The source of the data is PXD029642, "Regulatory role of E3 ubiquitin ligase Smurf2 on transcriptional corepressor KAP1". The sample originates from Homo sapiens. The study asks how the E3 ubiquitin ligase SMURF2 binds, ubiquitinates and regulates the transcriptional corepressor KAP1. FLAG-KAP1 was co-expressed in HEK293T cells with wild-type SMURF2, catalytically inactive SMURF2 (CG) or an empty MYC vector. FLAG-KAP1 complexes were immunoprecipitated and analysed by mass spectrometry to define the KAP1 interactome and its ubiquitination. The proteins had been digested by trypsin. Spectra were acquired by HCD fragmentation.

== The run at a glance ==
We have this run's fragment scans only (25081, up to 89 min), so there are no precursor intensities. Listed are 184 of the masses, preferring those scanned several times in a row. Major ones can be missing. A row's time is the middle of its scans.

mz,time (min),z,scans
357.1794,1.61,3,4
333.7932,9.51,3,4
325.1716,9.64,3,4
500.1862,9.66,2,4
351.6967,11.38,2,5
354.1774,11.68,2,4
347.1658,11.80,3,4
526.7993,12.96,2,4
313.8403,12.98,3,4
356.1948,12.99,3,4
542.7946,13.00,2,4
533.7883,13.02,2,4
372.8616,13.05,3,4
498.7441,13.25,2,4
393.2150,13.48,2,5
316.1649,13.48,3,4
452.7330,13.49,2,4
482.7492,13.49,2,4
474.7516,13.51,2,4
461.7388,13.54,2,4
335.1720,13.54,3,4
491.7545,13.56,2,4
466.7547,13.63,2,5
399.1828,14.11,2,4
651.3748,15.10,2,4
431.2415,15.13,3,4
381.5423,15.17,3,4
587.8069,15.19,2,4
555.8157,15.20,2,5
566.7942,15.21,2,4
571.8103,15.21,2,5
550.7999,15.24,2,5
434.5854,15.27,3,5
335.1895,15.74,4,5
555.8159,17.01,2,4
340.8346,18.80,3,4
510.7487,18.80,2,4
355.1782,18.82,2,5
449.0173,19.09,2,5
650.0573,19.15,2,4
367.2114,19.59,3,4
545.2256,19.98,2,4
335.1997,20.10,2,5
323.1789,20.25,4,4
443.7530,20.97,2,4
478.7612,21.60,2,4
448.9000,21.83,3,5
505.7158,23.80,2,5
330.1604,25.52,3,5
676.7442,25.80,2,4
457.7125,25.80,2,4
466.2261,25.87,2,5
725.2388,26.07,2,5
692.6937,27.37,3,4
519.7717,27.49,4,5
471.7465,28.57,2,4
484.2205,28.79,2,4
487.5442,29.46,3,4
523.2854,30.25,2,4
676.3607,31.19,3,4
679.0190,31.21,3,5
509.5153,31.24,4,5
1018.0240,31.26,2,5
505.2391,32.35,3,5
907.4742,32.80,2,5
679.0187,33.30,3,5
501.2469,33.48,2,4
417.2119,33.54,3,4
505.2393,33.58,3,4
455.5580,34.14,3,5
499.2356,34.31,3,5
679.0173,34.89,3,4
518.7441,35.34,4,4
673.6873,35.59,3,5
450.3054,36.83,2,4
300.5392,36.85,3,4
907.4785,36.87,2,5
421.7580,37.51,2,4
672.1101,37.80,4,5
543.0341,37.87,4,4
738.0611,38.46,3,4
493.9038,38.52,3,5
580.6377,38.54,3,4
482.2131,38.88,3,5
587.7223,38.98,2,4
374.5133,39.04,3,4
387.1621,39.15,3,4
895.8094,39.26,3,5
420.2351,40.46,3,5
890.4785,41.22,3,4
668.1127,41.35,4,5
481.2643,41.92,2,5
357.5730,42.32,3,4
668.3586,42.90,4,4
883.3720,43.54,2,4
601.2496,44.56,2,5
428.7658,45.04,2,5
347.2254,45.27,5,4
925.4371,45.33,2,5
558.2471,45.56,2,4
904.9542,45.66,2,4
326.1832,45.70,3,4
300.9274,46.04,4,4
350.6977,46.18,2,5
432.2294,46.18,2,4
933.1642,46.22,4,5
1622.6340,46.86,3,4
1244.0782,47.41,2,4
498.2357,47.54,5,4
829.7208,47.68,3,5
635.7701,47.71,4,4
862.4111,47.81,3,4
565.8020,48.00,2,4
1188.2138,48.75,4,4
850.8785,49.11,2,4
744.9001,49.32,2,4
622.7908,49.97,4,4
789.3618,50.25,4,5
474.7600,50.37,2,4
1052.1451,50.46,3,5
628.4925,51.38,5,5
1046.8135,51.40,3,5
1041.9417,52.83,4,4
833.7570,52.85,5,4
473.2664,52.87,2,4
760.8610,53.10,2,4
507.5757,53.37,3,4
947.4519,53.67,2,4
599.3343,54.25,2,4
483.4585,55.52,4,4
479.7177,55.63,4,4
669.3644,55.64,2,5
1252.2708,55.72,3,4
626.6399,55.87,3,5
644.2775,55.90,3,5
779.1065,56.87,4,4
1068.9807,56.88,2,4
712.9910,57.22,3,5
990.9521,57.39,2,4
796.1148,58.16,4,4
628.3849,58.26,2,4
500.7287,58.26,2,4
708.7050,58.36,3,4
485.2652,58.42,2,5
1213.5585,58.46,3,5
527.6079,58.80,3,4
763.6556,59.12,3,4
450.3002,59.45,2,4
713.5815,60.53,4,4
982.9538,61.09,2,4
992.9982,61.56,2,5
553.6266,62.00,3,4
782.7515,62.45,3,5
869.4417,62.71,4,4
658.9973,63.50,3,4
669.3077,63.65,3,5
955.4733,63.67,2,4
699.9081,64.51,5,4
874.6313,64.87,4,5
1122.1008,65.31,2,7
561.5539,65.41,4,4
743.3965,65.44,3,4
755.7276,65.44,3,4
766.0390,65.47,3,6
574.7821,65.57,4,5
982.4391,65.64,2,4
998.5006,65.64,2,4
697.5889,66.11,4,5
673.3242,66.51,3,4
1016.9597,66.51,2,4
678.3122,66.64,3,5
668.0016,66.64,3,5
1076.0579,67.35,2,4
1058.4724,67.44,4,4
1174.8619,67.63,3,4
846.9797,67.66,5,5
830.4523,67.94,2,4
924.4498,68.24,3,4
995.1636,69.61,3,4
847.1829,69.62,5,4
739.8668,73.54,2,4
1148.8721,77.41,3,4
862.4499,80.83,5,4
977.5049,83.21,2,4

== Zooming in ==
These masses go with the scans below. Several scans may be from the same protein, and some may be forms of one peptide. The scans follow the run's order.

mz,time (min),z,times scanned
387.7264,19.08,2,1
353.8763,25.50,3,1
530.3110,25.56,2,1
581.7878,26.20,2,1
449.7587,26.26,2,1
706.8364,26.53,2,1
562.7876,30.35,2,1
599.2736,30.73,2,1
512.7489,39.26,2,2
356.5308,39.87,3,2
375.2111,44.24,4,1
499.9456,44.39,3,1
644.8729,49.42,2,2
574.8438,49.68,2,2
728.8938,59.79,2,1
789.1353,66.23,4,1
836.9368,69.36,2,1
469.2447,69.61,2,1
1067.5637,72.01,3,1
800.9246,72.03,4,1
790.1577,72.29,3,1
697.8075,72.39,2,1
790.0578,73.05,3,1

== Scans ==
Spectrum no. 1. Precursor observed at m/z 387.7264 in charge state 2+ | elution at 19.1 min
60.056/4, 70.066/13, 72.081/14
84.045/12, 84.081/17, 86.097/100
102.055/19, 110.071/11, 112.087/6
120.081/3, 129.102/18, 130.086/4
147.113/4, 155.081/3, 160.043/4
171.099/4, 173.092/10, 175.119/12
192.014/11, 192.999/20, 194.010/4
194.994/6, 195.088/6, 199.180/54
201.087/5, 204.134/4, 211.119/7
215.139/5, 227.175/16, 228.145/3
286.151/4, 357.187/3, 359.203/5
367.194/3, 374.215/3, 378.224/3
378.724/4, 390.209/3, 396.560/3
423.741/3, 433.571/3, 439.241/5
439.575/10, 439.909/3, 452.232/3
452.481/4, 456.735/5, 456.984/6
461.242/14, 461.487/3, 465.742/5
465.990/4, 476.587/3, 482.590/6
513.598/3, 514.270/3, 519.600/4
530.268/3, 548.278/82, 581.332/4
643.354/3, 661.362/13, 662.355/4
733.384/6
Candidate sequences: {"LLSSAQR": "99%"}
From: Zinc finger protein 169 (ZNF169, Q14929)
Assignments:
m/z 84.045: Imm-Q-17
m/z 86.097: Imm-L/I
m/z 112.087: Imm-R-17
m/z 175.119: y1
m/z 199.180: a2
m/z 227.175: b2
m/z 286.151: y2-17
m/z 357.187: y3-17
m/z 374.215: y3
m/z 378.724: precursor-18(2+)
m/z 461.242: y4
m/z 530.268: y5-18
m/z 548.278: y5
m/z 643.354: y6-18
m/z 661.362: y6

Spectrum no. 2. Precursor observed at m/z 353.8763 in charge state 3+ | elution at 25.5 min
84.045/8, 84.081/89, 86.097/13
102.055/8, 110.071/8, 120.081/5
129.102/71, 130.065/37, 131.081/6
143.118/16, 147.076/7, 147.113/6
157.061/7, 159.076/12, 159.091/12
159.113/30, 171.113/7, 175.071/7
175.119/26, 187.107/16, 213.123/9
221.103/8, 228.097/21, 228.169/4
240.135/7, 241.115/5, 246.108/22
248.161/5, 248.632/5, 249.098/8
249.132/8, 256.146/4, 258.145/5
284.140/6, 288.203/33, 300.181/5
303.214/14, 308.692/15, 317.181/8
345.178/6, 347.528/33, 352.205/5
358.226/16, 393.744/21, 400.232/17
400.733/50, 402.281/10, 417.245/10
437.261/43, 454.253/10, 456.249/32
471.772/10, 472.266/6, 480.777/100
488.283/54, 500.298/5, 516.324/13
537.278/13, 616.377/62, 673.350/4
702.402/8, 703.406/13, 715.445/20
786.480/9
Candidate sequences: {"VSSAVKAELR": "99%"}
From: Serine/threonine-protein phosphatase 2A 65 kDa regulatory subunit A alpha isoform (PPP2R1A, P30153)
Assignments:
m/z 84.045: Imm-E-18
m/z 84.081: Imm-K-17
m/z 86.097: Imm-L/I
m/z 102.055: Imm-E
m/z 131.081: internal SA-28
m/z 143.118: internal AV-28
m/z 147.076: internal SS-28
m/z 157.061: internal SS-18
m/z 159.076: internal SA
m/z 159.113: a2
m/z 171.113: internal AV
m/z 175.071: internal SS
m/z 175.119: y1
m/z 187.107: b2
m/z 228.097: internal SSA-18
m/z 228.169: internal VK
m/z 240.135: internal SAV-18
m/z 246.108: internal SSA
m/z 258.145: internal SAV
m/z 288.203: y2
m/z 300.181: y5-17(2+)
m/z 308.692: y5(2+)
m/z 317.181: a4
m/z 345.178: b4
m/z 358.226: y6(2+)
m/z 393.744: y7(2+)
m/z 417.245: y3
m/z 437.261: y8(2+)
m/z 471.772: y9-18(2+)
m/z 472.266: y9-17(2+)
m/z 480.777: y9(2+)
m/z 488.283: y4
m/z 616.377: y5
m/z 715.445: y6
m/z 786.480: y7

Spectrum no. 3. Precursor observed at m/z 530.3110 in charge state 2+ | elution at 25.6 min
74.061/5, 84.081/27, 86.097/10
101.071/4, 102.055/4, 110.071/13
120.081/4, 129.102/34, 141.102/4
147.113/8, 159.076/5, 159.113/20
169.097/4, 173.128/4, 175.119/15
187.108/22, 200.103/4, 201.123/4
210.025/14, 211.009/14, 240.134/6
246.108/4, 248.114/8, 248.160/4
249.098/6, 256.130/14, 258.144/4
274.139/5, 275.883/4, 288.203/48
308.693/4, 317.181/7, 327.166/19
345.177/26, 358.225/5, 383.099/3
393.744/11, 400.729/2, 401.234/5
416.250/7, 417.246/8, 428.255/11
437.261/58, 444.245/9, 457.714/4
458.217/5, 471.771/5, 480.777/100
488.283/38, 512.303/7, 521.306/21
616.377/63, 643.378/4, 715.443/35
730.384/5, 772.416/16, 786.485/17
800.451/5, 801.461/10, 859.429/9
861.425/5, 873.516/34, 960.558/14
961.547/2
Same neutral mass as scan 2, at another charge and at about the same time. The peaks in common include that scan's y5, y5(2+), y6, y6(2+), y7, y7(2+), y8(2+) and y9(2+).
Candidate sequences: {"VSSAVKAELR": "99%"}
From: Serine/threonine-protein phosphatase 2A 65 kDa regulatory subunit A alpha isoform (PPP2R1A, P30153)
Assignments:
m/z 84.081: Imm-K-17
m/z 86.097: Imm-L/I
m/z 102.055: Imm-E
m/z 159.076: internal SA
m/z 159.113: a2
m/z 169.097: b2-18
m/z 175.119: y1
m/z 187.108: b2
m/z 240.134: internal SAV-18
m/z 246.108: internal SSA
m/z 256.130: b3-18
m/z 258.144: internal SAV
m/z 274.139: b3
m/z 288.203: y2
m/z 308.693: y5(2+)
m/z 317.181: a4
m/z 327.166: b4-18
m/z 345.177: b4
m/z 358.225: y6(2+)
m/z 393.744: y7(2+)
m/z 416.250: a5
m/z 417.246: y3
m/z 428.255: y8-18(2+)
m/z 437.261: y8(2+)
m/z 444.245: b5
m/z 471.771: y9-18(2+)
m/z 480.777: y9(2+)
m/z 488.283: y4
m/z 521.306: precursor-18(2+)
m/z 616.377: y5
m/z 643.378: b7
m/z 715.443: y6
m/z 772.416: b8
m/z 786.485: y7
m/z 873.516: y8

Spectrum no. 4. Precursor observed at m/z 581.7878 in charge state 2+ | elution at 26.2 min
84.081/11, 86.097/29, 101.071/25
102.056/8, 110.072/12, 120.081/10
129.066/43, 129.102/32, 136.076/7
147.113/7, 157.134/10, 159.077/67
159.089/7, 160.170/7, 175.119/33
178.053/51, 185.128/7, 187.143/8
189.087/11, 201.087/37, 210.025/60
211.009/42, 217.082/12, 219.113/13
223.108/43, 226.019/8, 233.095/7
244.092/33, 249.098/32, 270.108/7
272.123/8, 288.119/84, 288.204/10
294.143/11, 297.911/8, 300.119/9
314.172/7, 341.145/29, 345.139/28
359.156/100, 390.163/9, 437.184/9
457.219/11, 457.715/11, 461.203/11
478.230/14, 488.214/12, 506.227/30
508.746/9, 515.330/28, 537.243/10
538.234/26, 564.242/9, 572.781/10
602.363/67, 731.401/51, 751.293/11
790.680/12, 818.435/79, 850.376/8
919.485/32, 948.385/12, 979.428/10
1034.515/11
Candidate sequences: {"GADTSESGAVIR": "99%"}
From: Zinc finger protein 169 (ZNF169, Q14929)
Assignments:
m/z 86.097: Imm-L/I
m/z 101.071: a2
m/z 102.056: Imm-E
m/z 129.066: b2
m/z 175.119: y1
m/z 244.092: b3
m/z 270.108: internal ADT-18
m/z 288.119: internal ADT
m/z 288.204: y2
m/z 345.139: b4
m/z 508.746: y10-18(2+)
m/z 515.330: y5
m/z 572.781: precursor-18(2+)
m/z 602.363: y6
m/z 731.401: y7
m/z 818.435: y8
m/z 919.485: y9
m/z 1034.515: y10

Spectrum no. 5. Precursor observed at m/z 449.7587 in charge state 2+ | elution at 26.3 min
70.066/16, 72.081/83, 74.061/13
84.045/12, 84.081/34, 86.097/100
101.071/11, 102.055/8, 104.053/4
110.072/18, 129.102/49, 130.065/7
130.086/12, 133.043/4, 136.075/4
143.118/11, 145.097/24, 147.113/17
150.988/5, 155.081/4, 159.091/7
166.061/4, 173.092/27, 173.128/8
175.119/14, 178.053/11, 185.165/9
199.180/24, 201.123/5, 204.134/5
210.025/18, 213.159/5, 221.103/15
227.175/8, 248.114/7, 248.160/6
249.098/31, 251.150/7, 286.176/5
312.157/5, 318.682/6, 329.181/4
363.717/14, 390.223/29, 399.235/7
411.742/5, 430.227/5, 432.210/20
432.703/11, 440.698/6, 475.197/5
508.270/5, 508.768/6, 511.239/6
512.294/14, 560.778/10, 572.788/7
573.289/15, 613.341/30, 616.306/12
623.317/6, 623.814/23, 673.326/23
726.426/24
Candidate sequences: {"TALTSHLR": "99%"}
From: Zinc finger protein 747 (ZNF747, Q9BV97)
Assignments:
m/z 74.061: a1
m/z 86.097: Imm-L/I
m/z 110.072: Imm-H
m/z 145.097: a2
m/z 155.081: b2-18
m/z 173.092: b2
m/z 175.119: y1
m/z 286.176: b3
m/z 363.717: y6(2+)
m/z 399.235: y7(2+)
m/z 512.294: y4
m/z 613.341: y5
m/z 726.426: y6

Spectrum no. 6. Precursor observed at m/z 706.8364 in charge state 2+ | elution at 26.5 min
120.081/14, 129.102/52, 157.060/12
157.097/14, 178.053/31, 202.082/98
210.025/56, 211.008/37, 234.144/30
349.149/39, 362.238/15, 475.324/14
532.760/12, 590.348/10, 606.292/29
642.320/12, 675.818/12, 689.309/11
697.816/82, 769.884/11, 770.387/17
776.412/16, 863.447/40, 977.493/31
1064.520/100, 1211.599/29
Candidate sequences: {"SNFSNSADDIKSK": "99%"}
From: Chromobox protein homolog 5 (CBX5, P45973)
Assignments:
m/z 120.081: Imm-F
m/z 129.102: y1-18
m/z 202.082: b2
m/z 234.144: y2
m/z 349.149: b3
m/z 362.238: y3
m/z 475.324: y4
m/z 532.760: y10(2+)
m/z 590.348: y5
m/z 606.292: y11(2+)
m/z 776.412: y7
m/z 863.447: y8
m/z 977.493: y9
m/z 1064.520: y10
m/z 1211.599: y11

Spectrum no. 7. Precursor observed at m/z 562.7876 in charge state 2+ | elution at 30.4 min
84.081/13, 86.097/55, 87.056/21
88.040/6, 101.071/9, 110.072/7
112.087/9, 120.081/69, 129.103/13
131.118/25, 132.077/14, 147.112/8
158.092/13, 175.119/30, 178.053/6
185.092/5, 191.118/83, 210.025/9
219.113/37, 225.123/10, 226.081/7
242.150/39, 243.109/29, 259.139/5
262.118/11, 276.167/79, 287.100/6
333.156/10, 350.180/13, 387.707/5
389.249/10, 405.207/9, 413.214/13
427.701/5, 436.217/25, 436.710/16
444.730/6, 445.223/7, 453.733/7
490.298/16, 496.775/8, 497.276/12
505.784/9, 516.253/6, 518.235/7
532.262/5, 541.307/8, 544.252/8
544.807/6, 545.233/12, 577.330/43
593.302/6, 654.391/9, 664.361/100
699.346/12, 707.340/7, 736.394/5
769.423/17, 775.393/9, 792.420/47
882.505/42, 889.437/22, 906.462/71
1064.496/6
Candidate sequences: {"AFNQSSTLTR": "99%"}
From: Zinc finger protein 273 (ZNF273, Q14593) (or a close relative)
Assignments:
m/z 86.097: Imm-L/I
m/z 87.056: Imm-N
m/z 101.071: Imm-Q
m/z 112.087: Imm-R-17
m/z 120.081: Imm-F
m/z 158.092: y1-17
m/z 175.119: y1
m/z 191.118: a2
m/z 219.113: b2
m/z 243.109: internal NQ
m/z 259.139: y2-17
m/z 262.118: internal FN
m/z 276.167: y2
m/z 333.156: b3
m/z 387.707: y7-18(2+)
m/z 389.249: y3
m/z 444.730: y8-18(2+)
m/z 445.223: y8-17(2+)
m/z 453.733: y8(2+)
m/z 490.298: y4
m/z 577.330: y5
m/z 664.361: y6
m/z 775.393: y7-17
m/z 792.420: y7
m/z 889.437: y8-17
m/z 906.462: y8

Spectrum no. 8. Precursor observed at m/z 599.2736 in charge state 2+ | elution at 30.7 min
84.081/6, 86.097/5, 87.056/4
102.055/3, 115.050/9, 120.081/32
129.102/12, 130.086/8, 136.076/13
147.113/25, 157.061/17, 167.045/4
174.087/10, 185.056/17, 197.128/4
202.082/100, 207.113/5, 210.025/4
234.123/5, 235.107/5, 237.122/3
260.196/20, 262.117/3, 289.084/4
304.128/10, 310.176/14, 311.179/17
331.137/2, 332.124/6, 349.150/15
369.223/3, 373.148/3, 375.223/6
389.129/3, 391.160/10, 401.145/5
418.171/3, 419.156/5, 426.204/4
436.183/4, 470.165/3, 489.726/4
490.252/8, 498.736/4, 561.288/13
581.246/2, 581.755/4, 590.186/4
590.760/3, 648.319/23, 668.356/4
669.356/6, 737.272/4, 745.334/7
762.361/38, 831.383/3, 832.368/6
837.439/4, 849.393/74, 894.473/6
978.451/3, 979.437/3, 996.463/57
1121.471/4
Compared with scan 6, this peptide measures about 215.13 Da lighter. The peaks in common include scan 6's b2 and b3. Shifted by that mass: scan 6's y3 to 147.113 (y1 here), y4 to 260.196 (y2 here), y5 to 375.223 (y3 here), y7 to 561.288 (y5 here), y8 to 648.319 (y6 here).
Candidate sequences: {"SNFSNSADDIK": "99%"}
From: Chromobox protein homolog 5 (CBX5, P45973)
Assignments:
m/z 84.081: Imm-K-17
m/z 86.097: Imm-L/I
m/z 87.056: Imm-N
m/z 120.081: Imm-F
m/z 129.102: y1-18
m/z 130.086: y1-17
m/z 147.113: y1
m/z 174.087: a2
m/z 185.056: b2-17
m/z 202.082: b2
m/z 207.113: internal FS-28
m/z 234.123: internal NF-28
m/z 235.107: internal FS
m/z 260.196: y2
m/z 262.117: internal NF
m/z 331.137: b3-18
m/z 332.124: b3-17
m/z 349.150: b3
m/z 375.223: y3
m/z 389.129: internal SADD
m/z 418.171: b4-18
m/z 419.156: b4-17
m/z 436.183: b4
m/z 489.726: y9-18(2+)
m/z 490.252: y4
m/z 498.736: y9(2+)
m/z 561.288: y5
m/z 590.760: precursor-17(2+)
m/z 648.319: y6
m/z 745.334: y7-17
m/z 762.361: y7
m/z 831.383: y8-18
m/z 832.368: y8-17
m/z 849.393: y8
m/z 978.451: y9-18
m/z 979.437: y9-17
m/z 996.463: y9

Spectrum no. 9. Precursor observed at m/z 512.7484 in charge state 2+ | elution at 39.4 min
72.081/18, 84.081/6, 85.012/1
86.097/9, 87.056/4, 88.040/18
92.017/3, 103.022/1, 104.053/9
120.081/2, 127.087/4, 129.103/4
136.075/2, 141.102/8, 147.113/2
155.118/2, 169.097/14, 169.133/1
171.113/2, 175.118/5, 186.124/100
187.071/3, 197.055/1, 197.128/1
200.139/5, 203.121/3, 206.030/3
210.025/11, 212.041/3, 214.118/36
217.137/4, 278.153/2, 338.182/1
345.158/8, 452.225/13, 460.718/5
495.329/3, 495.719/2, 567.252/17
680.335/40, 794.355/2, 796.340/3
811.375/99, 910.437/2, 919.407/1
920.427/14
Candidate sequences: {"NVMLDNYR": "99%"}
From: Zinc finger protein 273 (ZNF273, Q14593) (or a close relative)
Assignments:
m/z 72.081: Imm-V
m/z 86.097: Imm-L/I
m/z 87.056: a1
m/z 88.040: Imm-D
m/z 104.053: Imm-M
m/z 136.075: Imm-Y
m/z 175.118: y1
m/z 186.124: a2
m/z 214.118: b2
m/z 338.182: y2
m/z 345.158: b3
m/z 452.225: y3
m/z 567.252: y4
m/z 680.335: y5
m/z 794.355: y6-17
m/z 811.375: y6
m/z 910.437: y7

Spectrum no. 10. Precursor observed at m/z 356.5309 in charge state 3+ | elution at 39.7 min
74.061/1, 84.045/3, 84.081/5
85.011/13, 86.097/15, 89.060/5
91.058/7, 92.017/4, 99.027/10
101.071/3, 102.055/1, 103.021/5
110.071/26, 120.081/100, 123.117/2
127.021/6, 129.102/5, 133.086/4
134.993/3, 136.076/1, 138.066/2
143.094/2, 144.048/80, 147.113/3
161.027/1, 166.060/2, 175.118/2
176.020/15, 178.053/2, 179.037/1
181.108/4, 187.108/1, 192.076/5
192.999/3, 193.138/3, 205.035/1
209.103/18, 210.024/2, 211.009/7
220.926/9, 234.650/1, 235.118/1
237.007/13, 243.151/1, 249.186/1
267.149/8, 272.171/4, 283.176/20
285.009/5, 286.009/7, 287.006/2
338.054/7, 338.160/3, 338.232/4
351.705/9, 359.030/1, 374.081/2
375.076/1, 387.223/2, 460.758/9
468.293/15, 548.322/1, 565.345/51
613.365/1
Candidate sequences: {"FFAHPPVPR": "99%"}
From: Zinc finger protein 747 (ZNF747, Q9BV97)
Assignments:
m/z 110.071: Imm-H
m/z 120.081: Imm-F
m/z 175.118: y1
m/z 181.108: internal AH-28
m/z 209.103: internal AH
m/z 234.650: y4(2+)
m/z 235.118: internal HP
m/z 267.149: a2
m/z 272.171: y2
m/z 283.176: y5(2+)
m/z 351.705: y6(2+)
m/z 387.223: y7(2+)
m/z 460.758: y8(2+)
m/z 468.293: y4
m/z 548.322: y5-17
m/z 565.345: y5

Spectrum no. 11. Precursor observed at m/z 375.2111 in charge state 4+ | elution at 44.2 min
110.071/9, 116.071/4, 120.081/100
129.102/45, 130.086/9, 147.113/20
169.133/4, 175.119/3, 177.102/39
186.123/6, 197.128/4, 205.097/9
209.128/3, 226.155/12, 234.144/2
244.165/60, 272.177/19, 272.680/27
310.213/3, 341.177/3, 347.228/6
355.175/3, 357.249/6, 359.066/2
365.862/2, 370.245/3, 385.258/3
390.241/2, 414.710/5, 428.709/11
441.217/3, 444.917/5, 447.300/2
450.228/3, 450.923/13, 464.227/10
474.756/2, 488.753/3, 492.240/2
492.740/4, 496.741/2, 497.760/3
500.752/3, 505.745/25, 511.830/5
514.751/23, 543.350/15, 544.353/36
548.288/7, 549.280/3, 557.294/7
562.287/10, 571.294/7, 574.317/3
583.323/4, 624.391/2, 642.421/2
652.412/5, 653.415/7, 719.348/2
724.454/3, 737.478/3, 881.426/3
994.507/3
Candidate sequences: {"FGKEWAHATIIPK": "99%"}
From: Serine/threonine-protein phosphatase 2A 65 kDa regulatory subunit A alpha isoform (PPP2R1A, P30153)
Assignments:
m/z 110.071: Imm-H
m/z 120.081: Imm-F
m/z 129.102: y1-18
m/z 130.086: y1-17
m/z 147.113: y1
m/z 177.102: a2
m/z 186.123: internal GK
m/z 205.097: b2
m/z 226.155: y2-18
m/z 244.165: y2
m/z 357.249: y3
m/z 390.241: y7(2+)
m/z 428.709: b7(2+)
m/z 450.923: y12(3+)
m/z 464.227: b8(2+)
m/z 505.745: b9-18(2+)
m/z 514.751: b9(2+)
m/z 562.287: b10-18(2+)
m/z 571.294: b10(2+)
m/z 574.317: y10-18(2+)
m/z 583.323: y10(2+)
m/z 642.421: y6
m/z 719.348: b6

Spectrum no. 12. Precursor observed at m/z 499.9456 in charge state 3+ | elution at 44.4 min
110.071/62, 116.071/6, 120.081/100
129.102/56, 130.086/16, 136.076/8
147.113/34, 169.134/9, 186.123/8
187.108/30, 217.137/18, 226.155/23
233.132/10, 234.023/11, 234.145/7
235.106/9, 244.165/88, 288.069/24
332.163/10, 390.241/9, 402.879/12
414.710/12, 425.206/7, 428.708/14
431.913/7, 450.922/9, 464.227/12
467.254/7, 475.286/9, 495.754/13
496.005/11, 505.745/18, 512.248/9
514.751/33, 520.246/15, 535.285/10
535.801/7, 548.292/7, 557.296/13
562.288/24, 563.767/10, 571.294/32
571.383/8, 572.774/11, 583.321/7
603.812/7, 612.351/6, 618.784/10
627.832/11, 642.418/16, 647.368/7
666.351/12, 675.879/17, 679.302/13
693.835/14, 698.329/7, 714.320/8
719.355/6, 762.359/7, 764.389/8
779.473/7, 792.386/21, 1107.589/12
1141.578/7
The same neutral mass as scan 11, at another charge and at about the same time. The peaks in common include that scan's b9(2+), b10(2+), y1, y2, y6, y7(2+), y10(2+) and y12(3+).
Candidate sequences: {"FGKEWAHATIIPK": "99%"}
From: Serine/threonine-protein phosphatase 2A 65 kDa regulatory subunit A alpha isoform (PPP2R1A, P30153)
Assignments:
m/z 110.071: Imm-H
m/z 120.081: Imm-F
m/z 129.102: y1-18
m/z 130.086: y1-17
m/z 147.113: y1
m/z 186.123: internal GK
m/z 226.155: y2-18
m/z 244.165: y2
m/z 390.241: y7(2+)
m/z 428.708: b7(2+)
m/z 431.913: y11(3+)
m/z 450.922: y12(3+)
m/z 464.227: b8(2+)
m/z 505.745: b9-18(2+)
m/z 514.751: b9(2+)
m/z 562.288: b10-18(2+)
m/z 571.294: b10(2+)
m/z 571.383: y5
m/z 583.321: y10(2+)
m/z 627.832: b11(2+)
m/z 642.418: y6
m/z 647.368: y11(2+)
m/z 675.879: y12(2+)
m/z 719.355: b6
m/z 779.473: y7
m/z 1141.578: b10

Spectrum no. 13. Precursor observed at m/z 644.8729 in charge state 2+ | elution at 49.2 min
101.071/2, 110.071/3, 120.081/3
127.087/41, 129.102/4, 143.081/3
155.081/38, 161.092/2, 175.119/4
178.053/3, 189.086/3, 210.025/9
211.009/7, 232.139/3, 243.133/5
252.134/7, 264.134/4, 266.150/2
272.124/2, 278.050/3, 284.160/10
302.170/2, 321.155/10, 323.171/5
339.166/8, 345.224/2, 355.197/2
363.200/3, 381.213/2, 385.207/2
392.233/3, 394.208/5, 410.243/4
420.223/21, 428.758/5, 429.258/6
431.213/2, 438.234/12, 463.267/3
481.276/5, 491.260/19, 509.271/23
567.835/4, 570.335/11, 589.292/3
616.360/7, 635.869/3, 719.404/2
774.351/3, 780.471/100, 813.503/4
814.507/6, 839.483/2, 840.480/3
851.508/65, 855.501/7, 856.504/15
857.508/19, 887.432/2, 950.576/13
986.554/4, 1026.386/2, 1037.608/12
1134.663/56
Candidate sequences: {"GPPSVAPLPAGIGR": "99%"}
From: Zinc finger protein 273 (ZNF273, Q14593)
Assignments:
m/z 127.087: a2
m/z 155.081: b2
m/z 175.119: y1
m/z 232.139: y2
m/z 252.134: b3
m/z 266.150: internal PSV-18
m/z 284.160: internal PSV
m/z 321.155: b4-18
m/z 339.166: b4
m/z 345.224: y3
m/z 355.197: internal PSVA
m/z 381.213: internal PPSV
m/z 420.223: b5-18
m/z 438.234: b5
m/z 481.276: a6
m/z 491.260: b6-18
m/z 509.271: b6
m/z 567.835: y12(2+)
m/z 570.335: y6
m/z 616.360: y13(2+)
m/z 635.869: precursor-18(2+)
m/z 719.404: b8
m/z 780.471: y8
m/z 851.508: y9
m/z 950.576: y10
m/z 1037.608: y11
m/z 1134.663: y12

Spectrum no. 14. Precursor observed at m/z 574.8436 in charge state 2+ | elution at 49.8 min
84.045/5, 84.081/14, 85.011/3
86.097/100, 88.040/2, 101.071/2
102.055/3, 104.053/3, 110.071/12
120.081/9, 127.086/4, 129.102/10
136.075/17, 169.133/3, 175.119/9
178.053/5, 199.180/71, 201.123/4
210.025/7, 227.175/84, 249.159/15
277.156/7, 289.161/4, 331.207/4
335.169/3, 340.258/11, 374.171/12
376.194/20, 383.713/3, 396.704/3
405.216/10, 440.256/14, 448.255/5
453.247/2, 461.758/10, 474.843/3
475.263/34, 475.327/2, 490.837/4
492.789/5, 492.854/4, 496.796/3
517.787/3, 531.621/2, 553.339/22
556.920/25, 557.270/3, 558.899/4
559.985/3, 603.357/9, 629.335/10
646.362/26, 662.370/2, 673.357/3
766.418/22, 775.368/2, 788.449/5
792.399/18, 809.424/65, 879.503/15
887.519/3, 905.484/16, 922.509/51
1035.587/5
Candidate sequences: {"LLIYK(carb)VSNR": "90%"}
Assignments:
m/z 86.097: Imm-L/I
m/z 136.075: Imm-Y
m/z 175.119: y1
m/z 199.180: a2
m/z 227.175: b2
m/z 249.159: internal IY-28
m/z 277.156: internal IY
m/z 289.161: y2
m/z 335.169: internal YK(carb)
m/z 340.258: b3
m/z 376.194: y3
m/z 396.704: y6-17(2+)
m/z 405.216: y6(2+)
m/z 448.255: internal IYK(carb)
m/z 453.247: y7-17(2+)
m/z 461.758: y7(2+)
m/z 475.263: y4
m/z 629.335: y5-17
m/z 646.362: y5
m/z 792.399: y6-17
m/z 809.424: y6
m/z 905.484: y7-17
m/z 922.509: y7
m/z 1035.587: y8

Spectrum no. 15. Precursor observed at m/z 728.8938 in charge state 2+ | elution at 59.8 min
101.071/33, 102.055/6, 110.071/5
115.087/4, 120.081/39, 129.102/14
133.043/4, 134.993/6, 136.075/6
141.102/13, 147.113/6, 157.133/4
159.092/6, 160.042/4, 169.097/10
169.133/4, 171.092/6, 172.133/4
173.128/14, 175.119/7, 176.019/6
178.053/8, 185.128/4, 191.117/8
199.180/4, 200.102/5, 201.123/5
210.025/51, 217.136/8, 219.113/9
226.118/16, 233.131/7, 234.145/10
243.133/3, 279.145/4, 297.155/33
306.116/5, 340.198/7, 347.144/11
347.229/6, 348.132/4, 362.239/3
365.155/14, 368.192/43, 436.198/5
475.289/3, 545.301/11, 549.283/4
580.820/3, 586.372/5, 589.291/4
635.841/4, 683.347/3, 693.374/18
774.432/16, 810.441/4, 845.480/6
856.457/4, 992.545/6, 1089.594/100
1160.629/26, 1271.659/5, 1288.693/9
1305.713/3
Candidate sequences: {"APQAPFAGLEQLSK": "99%"}
From: Zinc finger protein 747 (ZNF747, Q9BV97)
Assignments:
m/z 101.071: Imm-Q
m/z 102.055: Imm-E
m/z 120.081: Imm-F
m/z 129.102: y1-18
m/z 141.102: a2
m/z 147.113: y1
m/z 169.097: b2
m/z 173.128: internal LS-28
m/z 191.117: internal FA-28
m/z 200.102: internal QA
m/z 201.123: internal LS
m/z 219.113: internal FA
m/z 226.118: internal PQ
m/z 234.145: y2
m/z 243.133: internal LE
m/z 279.145: b3-18
m/z 297.155: b3
m/z 340.198: a4
m/z 347.229: y3
m/z 368.192: b4
m/z 475.289: y4
m/z 545.301: y10(2+)
m/z 580.820: y11(2+)
m/z 635.841: y12-18(2+)
m/z 683.347: b7
m/z 693.374: y13(2+)
m/z 774.432: y7
m/z 845.480: y8
m/z 992.545: y9
m/z 1089.594: y10
m/z 1160.629: y11
m/z 1271.659: y12-17
m/z 1288.693: y12

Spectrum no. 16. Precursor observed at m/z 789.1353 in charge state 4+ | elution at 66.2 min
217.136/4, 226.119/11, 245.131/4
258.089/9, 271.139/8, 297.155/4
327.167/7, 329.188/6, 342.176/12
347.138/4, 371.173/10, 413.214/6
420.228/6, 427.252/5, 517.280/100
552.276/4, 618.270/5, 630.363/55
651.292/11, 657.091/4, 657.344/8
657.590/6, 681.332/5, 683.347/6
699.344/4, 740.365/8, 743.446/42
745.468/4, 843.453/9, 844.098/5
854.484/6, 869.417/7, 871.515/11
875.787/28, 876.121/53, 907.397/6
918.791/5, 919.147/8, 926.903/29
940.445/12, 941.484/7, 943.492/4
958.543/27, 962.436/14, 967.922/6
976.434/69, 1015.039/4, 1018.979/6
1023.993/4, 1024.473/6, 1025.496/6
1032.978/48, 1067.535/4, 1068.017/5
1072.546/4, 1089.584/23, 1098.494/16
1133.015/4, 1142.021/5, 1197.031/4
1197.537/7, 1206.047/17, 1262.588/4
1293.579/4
Candidate sequences: {"VKEFC(cam)ENLSADC(cam)RENVIMSQILPC(cam)IK": "99%"}
From: Serine/threonine-protein phosphatase 2A 65 kDa regulatory subunit A alpha isoform (PPP2R1A, P30153)
Assignments:
m/z 217.136: internal IM-28
m/z 245.131: internal IM
m/z 258.089: internal PC(cam)
m/z 347.138: internal MSQ
m/z 371.173: internal LPC(cam)
m/z 420.228: y3
m/z 517.280: y4
m/z 618.270: b15(3+)
m/z 630.363: y5
m/z 651.292: b16(3+)
m/z 743.446: y6
m/z 854.484: y7-17
m/z 871.515: y7
m/z 907.397: b7
m/z 926.903: b15(2+)
m/z 958.543: y8
m/z 967.922: b16-17(2+)
m/z 976.434: b16(2+)
m/z 1024.473: b17-17(2+)
m/z 1032.978: b17(2+)
m/z 1067.535: y18(2+)
m/z 1072.546: y9-17
m/z 1089.584: y9
m/z 1098.494: b18(2+)
m/z 1133.015: b19-18(2+)
m/z 1142.021: b19(2+)
m/z 1197.031: b20-18(2+)
m/z 1197.537: b20-17(2+)
m/z 1206.047: b20(2+)
m/z 1262.588: b21(2+)
m/z 1293.579: b11

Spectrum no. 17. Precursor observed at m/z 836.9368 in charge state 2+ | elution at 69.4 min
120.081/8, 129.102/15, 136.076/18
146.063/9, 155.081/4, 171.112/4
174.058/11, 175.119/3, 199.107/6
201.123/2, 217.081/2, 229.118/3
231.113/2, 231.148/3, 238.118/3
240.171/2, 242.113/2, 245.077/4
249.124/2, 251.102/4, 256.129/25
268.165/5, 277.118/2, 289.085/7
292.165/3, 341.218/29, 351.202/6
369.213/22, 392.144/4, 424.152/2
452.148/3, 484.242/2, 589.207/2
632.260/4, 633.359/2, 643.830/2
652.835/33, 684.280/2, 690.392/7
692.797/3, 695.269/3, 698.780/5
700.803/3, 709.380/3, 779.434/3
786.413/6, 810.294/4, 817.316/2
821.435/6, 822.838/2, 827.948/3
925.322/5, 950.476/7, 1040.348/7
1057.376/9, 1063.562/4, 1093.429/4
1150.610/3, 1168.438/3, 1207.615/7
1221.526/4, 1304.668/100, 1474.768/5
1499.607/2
Candidate sequences: {"TPGLPGSLEMGPLTFR": "99%"}
From: Zinc finger protein 273 (ZNF273, Q14593)
Assignments:
m/z 120.081: Imm-F
m/z 155.081: internal PG
m/z 171.112: a2
m/z 175.119: y1
m/z 199.107: b2
m/z 201.123: internal SL
m/z 231.113: internal TF-18
m/z 238.118: b3-18
m/z 242.113: internal PGS
m/z 249.124: internal TF
m/z 256.129: b3
m/z 268.165: internal PGL
m/z 341.218: a4
m/z 351.202: b4-18
m/z 369.213: b4
m/z 484.242: internal PGSLE
m/z 643.830: y12-18(2+)
m/z 652.835: y12(2+)
m/z 690.392: y6
m/z 709.380: y13(2+)
m/z 786.413: y15(2+)
m/z 821.435: y7
m/z 950.476: y8
m/z 1063.562: y9
m/z 1207.615: y11
m/z 1304.668: y12
m/z 1474.768: y14

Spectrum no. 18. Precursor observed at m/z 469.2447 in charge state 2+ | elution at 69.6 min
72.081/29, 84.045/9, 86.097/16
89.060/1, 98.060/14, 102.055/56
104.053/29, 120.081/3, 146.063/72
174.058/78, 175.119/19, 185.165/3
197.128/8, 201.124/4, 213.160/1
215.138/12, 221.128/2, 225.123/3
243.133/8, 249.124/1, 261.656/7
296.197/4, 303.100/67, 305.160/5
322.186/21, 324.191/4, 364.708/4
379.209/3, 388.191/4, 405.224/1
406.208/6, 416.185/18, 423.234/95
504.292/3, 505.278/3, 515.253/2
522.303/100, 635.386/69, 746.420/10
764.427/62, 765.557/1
Candidate sequences: {"(ac)-MELVTFR": "99%"}
From: Zinc finger protein 595 (ZNF595, Q8IYB9)
Assignments:
m/z 72.081: Imm-V
m/z 84.045: Imm-E-18
m/z 86.097: Imm-L/I
m/z 102.055: Imm-E
m/z 104.053: Imm-M
m/z 120.081: Imm-F
m/z 146.063: a1
m/z 174.058: b1
m/z 175.119: y1
m/z 185.165: internal LV-28
m/z 201.124: internal VT
m/z 213.160: internal LV
m/z 215.138: internal EL-28
m/z 221.128: internal TF-28
m/z 225.123: internal EL-18
m/z 243.133: internal EL
m/z 249.124: internal TF
m/z 261.656: y4(2+)
m/z 303.100: b2
m/z 305.160: y2-17
m/z 322.186: y2
m/z 388.191: a3
m/z 405.224: y3-18
m/z 406.208: y3-17
m/z 416.185: b3
m/z 423.234: y3
m/z 504.292: y4-18
m/z 505.278: y4-17
m/z 515.253: b4
m/z 522.303: y4
m/z 635.386: y5
m/z 746.420: y6-18
m/z 764.427: y6

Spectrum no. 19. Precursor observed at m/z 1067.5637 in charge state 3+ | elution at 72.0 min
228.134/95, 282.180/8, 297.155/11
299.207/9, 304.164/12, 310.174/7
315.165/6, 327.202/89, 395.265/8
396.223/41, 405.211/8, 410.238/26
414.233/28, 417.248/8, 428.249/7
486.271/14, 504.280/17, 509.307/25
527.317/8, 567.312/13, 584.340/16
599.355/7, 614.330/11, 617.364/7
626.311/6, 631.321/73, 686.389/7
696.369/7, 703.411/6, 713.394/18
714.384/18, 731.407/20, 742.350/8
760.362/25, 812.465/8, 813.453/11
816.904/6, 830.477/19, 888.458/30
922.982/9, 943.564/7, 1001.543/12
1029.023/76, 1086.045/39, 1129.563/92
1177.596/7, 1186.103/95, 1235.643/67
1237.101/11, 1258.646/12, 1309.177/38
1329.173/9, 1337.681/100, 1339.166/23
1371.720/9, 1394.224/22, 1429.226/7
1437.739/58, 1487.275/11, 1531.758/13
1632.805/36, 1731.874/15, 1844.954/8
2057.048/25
Candidate sequences: {"NLVSLGFVISNPDLVTC(cam)LEQIKEPC(cam)NLK": "99%"}
From: Zinc finger protein 595 (ZNF595, Q8IYB9)
Assignments:
m/z 228.134: b2
m/z 297.155: internal ISN-18
m/z 299.207: a3
m/z 304.164: internal GFV
m/z 310.174: b3-17
m/z 315.165: internal ISN
m/z 327.202: b3
m/z 396.223: b4-18
m/z 405.211: internal SLGF
m/z 414.233: b4
m/z 417.248: internal LGFV
m/z 509.307: b5-18
m/z 527.317: b5
m/z 567.312: b6-17
m/z 584.340: b6
m/z 631.321: y5
m/z 703.411: a7
m/z 713.394: b7-18
m/z 714.384: b7-17
m/z 731.407: b7
m/z 742.350: y6-18
m/z 760.362: y6
m/z 812.465: b8-18
m/z 813.453: b8-17
m/z 816.904: y13(2+)
m/z 830.477: b8
m/z 888.458: y7
m/z 922.982: y15(2+)
m/z 943.564: b9
m/z 1001.543: y8
m/z 1029.023: y17(2+)
m/z 1086.045: y18(2+)
m/z 1129.563: y19(2+)
m/z 1177.596: y20-17(2+)
m/z 1186.103: y20(2+)
m/z 1235.643: y21(2+)
m/z 1258.646: y10
m/z 1309.177: y22(2+)
m/z 1329.173: y23-17(2+)
m/z 1337.681: y23(2+)
m/z 1371.720: y11
m/z 1394.224: y24(2+)
m/z 1429.226: y25-17(2+)
m/z 1437.739: y25(2+)
m/z 1487.275: y26(2+)
m/z 1531.758: y12
m/z 1632.805: y13
m/z 1731.874: y14
m/z 1844.954: y15
m/z 2057.048: y17

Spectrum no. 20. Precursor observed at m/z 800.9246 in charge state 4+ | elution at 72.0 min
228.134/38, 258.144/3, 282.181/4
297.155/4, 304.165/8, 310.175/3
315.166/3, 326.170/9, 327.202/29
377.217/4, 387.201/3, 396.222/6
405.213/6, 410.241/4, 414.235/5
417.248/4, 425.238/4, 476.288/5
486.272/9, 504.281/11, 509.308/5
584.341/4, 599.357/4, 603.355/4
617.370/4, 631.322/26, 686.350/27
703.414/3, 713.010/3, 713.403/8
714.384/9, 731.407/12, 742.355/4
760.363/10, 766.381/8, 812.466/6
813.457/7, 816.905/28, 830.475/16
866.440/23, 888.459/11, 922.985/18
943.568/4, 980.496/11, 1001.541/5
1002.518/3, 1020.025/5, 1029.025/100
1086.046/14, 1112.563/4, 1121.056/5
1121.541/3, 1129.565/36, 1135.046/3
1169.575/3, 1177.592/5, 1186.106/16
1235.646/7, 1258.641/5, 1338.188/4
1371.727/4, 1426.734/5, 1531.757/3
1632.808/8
The same neutral mass as scan 19, at another charge and at about the same time. Recurring here: that scan's y13, y13(2+), y15(2+), y17(2+), y18(2+), y19(2+), y20(2+) and y21(2+).
Candidate sequences: {"NLVSLGFVISNPDLVTC(cam)LEQIKEPC(cam)NLK": "99%"}
From: Zinc finger protein 595 (ZNF595, Q8IYB9)
Assignments:
m/z 228.134: b2
m/z 258.144: internal KE
m/z 297.155: internal ISN-18
m/z 304.165: internal GFV
m/z 310.175: b3-17
m/z 315.166: internal ISN
m/z 326.170: internal PDL
m/z 327.202: b3
m/z 396.222: b4-18
m/z 405.213: internal SLGF
m/z 414.235: b4
m/z 417.248: internal LGFV
m/z 425.238: internal PDLV
m/z 509.308: b5-18
m/z 584.341: b6
m/z 631.322: y5
m/z 686.350: y17(3+)
m/z 703.414: a7
m/z 713.403: b7-18
m/z 714.384: b7-17
m/z 731.407: b7
m/z 742.355: y6-18
m/z 760.363: y6
m/z 766.381: y12(2+)
m/z 812.466: b8-18
m/z 813.457: b8-17
m/z 816.905: y13(2+)
m/z 830.475: b8
m/z 866.440: y14(2+)
m/z 888.459: y7
m/z 922.985: y15(2+)
m/z 943.568: b9
m/z 980.496: y16(2+)
m/z 1001.541: y8
m/z 1020.025: y17-18(2+)
m/z 1029.025: y17(2+)
m/z 1086.046: y18(2+)
m/z 1112.563: y9-17
m/z 1121.056: y19-17(2+)
m/z 1129.565: y19(2+)
m/z 1177.592: y20-17(2+)
m/z 1186.106: y20(2+)
m/z 1235.646: y21(2+)
m/z 1258.641: y10
m/z 1371.727: y11
m/z 1531.757: y12
m/z 1632.808: y13

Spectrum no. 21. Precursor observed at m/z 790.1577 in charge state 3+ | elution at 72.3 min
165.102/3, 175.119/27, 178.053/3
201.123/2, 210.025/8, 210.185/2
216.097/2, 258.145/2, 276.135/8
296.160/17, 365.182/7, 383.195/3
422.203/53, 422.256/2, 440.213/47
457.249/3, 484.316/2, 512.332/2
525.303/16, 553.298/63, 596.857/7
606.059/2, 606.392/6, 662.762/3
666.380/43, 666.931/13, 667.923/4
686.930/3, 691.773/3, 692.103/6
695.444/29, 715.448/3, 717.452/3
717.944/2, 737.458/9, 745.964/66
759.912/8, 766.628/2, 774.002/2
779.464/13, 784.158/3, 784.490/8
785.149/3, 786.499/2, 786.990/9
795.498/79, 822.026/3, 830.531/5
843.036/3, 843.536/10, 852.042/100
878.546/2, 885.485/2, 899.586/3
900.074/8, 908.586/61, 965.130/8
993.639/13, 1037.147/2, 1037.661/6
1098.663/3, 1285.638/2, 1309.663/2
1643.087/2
Candidate sequences: {"(pyro)-QLASGLLLVTGPLVLNRVPLRR": "99%"}
From: Large ribosomal subunit protein eL6 (RPL6, Q02878)
Assignments:
m/z 175.119: y1
m/z 201.123: internal VT
m/z 216.097: internal ASG
m/z 258.145: internal SGL
m/z 296.160: b3
m/z 365.182: b4-18
m/z 383.195: b4
m/z 422.203: b5-18
m/z 440.213: b5
m/z 512.332: y8(2+)
m/z 525.303: a6
m/z 553.298: b6
m/z 666.380: b7
m/z 666.931: y11(2+)
m/z 686.930: y12-17(2+)
m/z 691.773: y19(3+)
m/z 692.103: y19(3+) isotope
m/z 695.444: y12(2+)
m/z 715.448: y20(3+)
m/z 737.458: y13-17(2+)
m/z 745.964: y13(2+)
m/z 779.464: b8
m/z 784.158: precursor-18(3+)
m/z 784.490: precursor-18(3+) isotope
m/z 786.499: y14-18(2+)
m/z 786.990: y14-17(2+)
m/z 795.498: y14(2+)
m/z 843.036: y15-18(2+)
m/z 843.536: y15-17(2+)
m/z 852.042: y15(2+)
m/z 899.586: y16-18(2+)
m/z 900.074: y16-17(2+)
m/z 908.586: y16(2+)
m/z 965.130: y17(2+)
m/z 993.639: y18(2+)
m/z 1037.147: y19(2+)

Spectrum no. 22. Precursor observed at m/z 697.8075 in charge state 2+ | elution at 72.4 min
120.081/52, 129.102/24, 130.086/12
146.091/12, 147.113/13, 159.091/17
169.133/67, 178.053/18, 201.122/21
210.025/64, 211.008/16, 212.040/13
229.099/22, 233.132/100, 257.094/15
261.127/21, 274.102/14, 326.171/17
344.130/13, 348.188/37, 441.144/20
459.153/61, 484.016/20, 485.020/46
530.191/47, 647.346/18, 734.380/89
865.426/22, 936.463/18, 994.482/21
Candidate sequences: {"C(pyrocam)ISDAMSWLNSK": "75%"}
From: Heat shock 70 kDa protein 4L (HSPA4L, O95757), if the peptide is right
Assignments:
m/z 129.102: y1-18
m/z 130.086: y1-17
m/z 147.113: y1
m/z 159.091: Imm-W
m/z 201.122: internal IS
m/z 229.099: a2
m/z 257.094: b2
m/z 274.102: internal SDA
m/z 344.130: b3
m/z 348.188: y3
m/z 441.144: b4-18
m/z 459.153: b4
m/z 530.191: b5
m/z 647.346: y5
m/z 734.380: y6
m/z 865.426: y7
m/z 936.463: y8

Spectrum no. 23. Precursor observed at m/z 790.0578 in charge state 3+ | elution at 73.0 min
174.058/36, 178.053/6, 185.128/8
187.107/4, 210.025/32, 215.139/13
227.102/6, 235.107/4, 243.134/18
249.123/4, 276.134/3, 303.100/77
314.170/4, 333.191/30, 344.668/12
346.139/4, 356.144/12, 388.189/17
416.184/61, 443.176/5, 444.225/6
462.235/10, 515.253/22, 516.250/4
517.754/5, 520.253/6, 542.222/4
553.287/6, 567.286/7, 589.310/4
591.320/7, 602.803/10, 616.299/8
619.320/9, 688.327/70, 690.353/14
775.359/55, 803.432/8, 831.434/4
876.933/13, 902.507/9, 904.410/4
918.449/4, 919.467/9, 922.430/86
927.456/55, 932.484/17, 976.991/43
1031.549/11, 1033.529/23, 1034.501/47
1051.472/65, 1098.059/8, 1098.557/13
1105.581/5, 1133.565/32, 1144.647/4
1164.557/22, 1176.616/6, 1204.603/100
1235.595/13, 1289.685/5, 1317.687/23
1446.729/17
Compared with scan 18, this peptide measures about 1430.68 Da heavier. Shared peaks include that scan's b1, b2, b3 and b4. Shifted by that mass, divided by the ion's charge: scan 18's y4(2+) to 976.991 (y16(2+) here).
Candidate sequences: {"(ac)-MELVTFRDVAIEFSPEEWK": "99%"}
From: Zinc finger protein 595 (ZNF595, Q8IYB9)
Assignments:
m/z 174.058: b1
m/z 185.128: internal AI
m/z 215.139: internal EL-28
m/z 227.102: internal PE
m/z 235.107: internal FS
m/z 243.134: internal EL
m/z 249.123: internal TF
m/z 303.100: b2
m/z 314.170: internal AIE
m/z 333.191: y2
m/z 344.668: y5(2+)
m/z 356.144: internal PEE
m/z 388.189: y6(2+)
m/z 416.184: b3
m/z 443.176: internal SPEE
m/z 444.225: y3-18
m/z 462.235: y3
m/z 515.253: b4
m/z 517.754: b8(2+)
m/z 520.253: internal TFRD
m/z 542.222: internal PEEW
m/z 567.286: b9(2+)
m/z 602.803: b10(2+)
m/z 616.299: b5
m/z 688.327: y5
m/z 775.359: y6
m/z 876.933: y14(2+)
m/z 918.449: y15-18(2+)
m/z 919.467: b7
m/z 922.430: y7
m/z 927.456: y15(2+)
m/z 976.991: y16(2+)
m/z 1033.529: y17(2+)
m/z 1034.501: b8
m/z 1051.472: y8
m/z 1098.059: y18(2+)
m/z 1098.557: y18(2+) isotope
m/z 1133.565: b9
m/z 1164.557: y9
m/z 1204.603: b10
m/z 1235.595: y10
m/z 1289.685: a11
m/z 1317.687: b11
m/z 1446.729: b12

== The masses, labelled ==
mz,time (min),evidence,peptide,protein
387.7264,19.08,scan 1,LLSSAQR,ZNF169
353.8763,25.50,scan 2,VSSAVKAELR,PPP2R1A
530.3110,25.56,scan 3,VSSAVKAELR,PPP2R1A
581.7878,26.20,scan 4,GADTSESGAVIR,ZNF169
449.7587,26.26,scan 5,TALTSHLR,ZNF747
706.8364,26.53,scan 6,SNFSNSADDIKSK,CBX5
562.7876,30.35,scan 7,AFNQSSTLTR,ZNF273 (or a close relative)
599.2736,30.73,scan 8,SNFSNSADDIK,CBX5
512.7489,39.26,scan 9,NVMLDNYR,ZNF273 (or a close relative)
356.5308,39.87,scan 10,FFAHPPVPR,ZNF747
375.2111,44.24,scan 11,FGKEWAHATIIPK,PPP2R1A
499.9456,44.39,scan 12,FGKEWAHATIIPK,PPP2R1A
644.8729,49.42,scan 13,GPPSVAPLPAGIGR,ZNF273
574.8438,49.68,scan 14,LLIYK(carb)VSNR,-
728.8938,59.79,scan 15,APQAPFAGLEQLSK,ZNF747
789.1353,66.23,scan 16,VKEFC(cam)ENLSADC(cam)RENVIMSQILPC(cam)IK,PPP2R1A
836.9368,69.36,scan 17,TPGLPGSLEMGPLTFR,ZNF273
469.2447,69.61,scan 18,(ac)-MELVTFR,ZNF595
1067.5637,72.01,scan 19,NLVSLGFVISNPDLVTC(cam)LEQIKEPC(cam)NLK,ZNF595
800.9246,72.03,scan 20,NLVSLGFVISNPDLVTC(cam)LEQIKEPC(cam)NLK,ZNF595
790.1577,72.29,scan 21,(pyro)-QLASGLLLVTGPLVLNRVPLRR,RPL6
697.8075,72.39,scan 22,C(pyrocam)ISDAMSWLNSK (uncertain),"HSPA4L, if the peptide is right"
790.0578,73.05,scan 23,(ac)-MELVTFRDVAIEFSPEEWK,ZNF595

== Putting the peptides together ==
- Scans 1 and 4: 2 peptides of Zinc finger protein 169 (ZNF169, Q14929). These scans cover residues 30-36 and 203-214 of its 603 residues.
- Scans 2, 3, 11, 12 and 16: 3 peptides of Serine/threonine-protein phosphatase 2A 65 kDa regulatory subunit A alpha isoform (PPP2R1A, P30153). These scans cover residues 158-167, 306-331 and 473-485 of its 589 residues.
- Scans 5, 10 and 15: 3 peptides of Zinc finger protein 747 (ZNF747, Q9BV97). These scans cover residues 146-159, 168-176 and 250-257 of its 330 residues.
- Scans 6 and 8: 2 peptides of Chromobox protein homolog 5 (CBX5, P45973). These scans cover residues 92-104 of its 191 residues.
- Scans 7, 9, 13 and 17: 4 peptides of Zinc finger protein 273 (ZNF273, Q14593). These scans cover residues 7-20, 25-40, 64-71 and 382-391 of its 569 residues. 2 of the peptides could also come from a close relative.
- Scans 18, 19, 20 and 23: 3 peptides of Zinc finger protein 595 (ZNF595, Q8IYB9). These scans cover residues 1-19 and 39-66 of its 648 residues.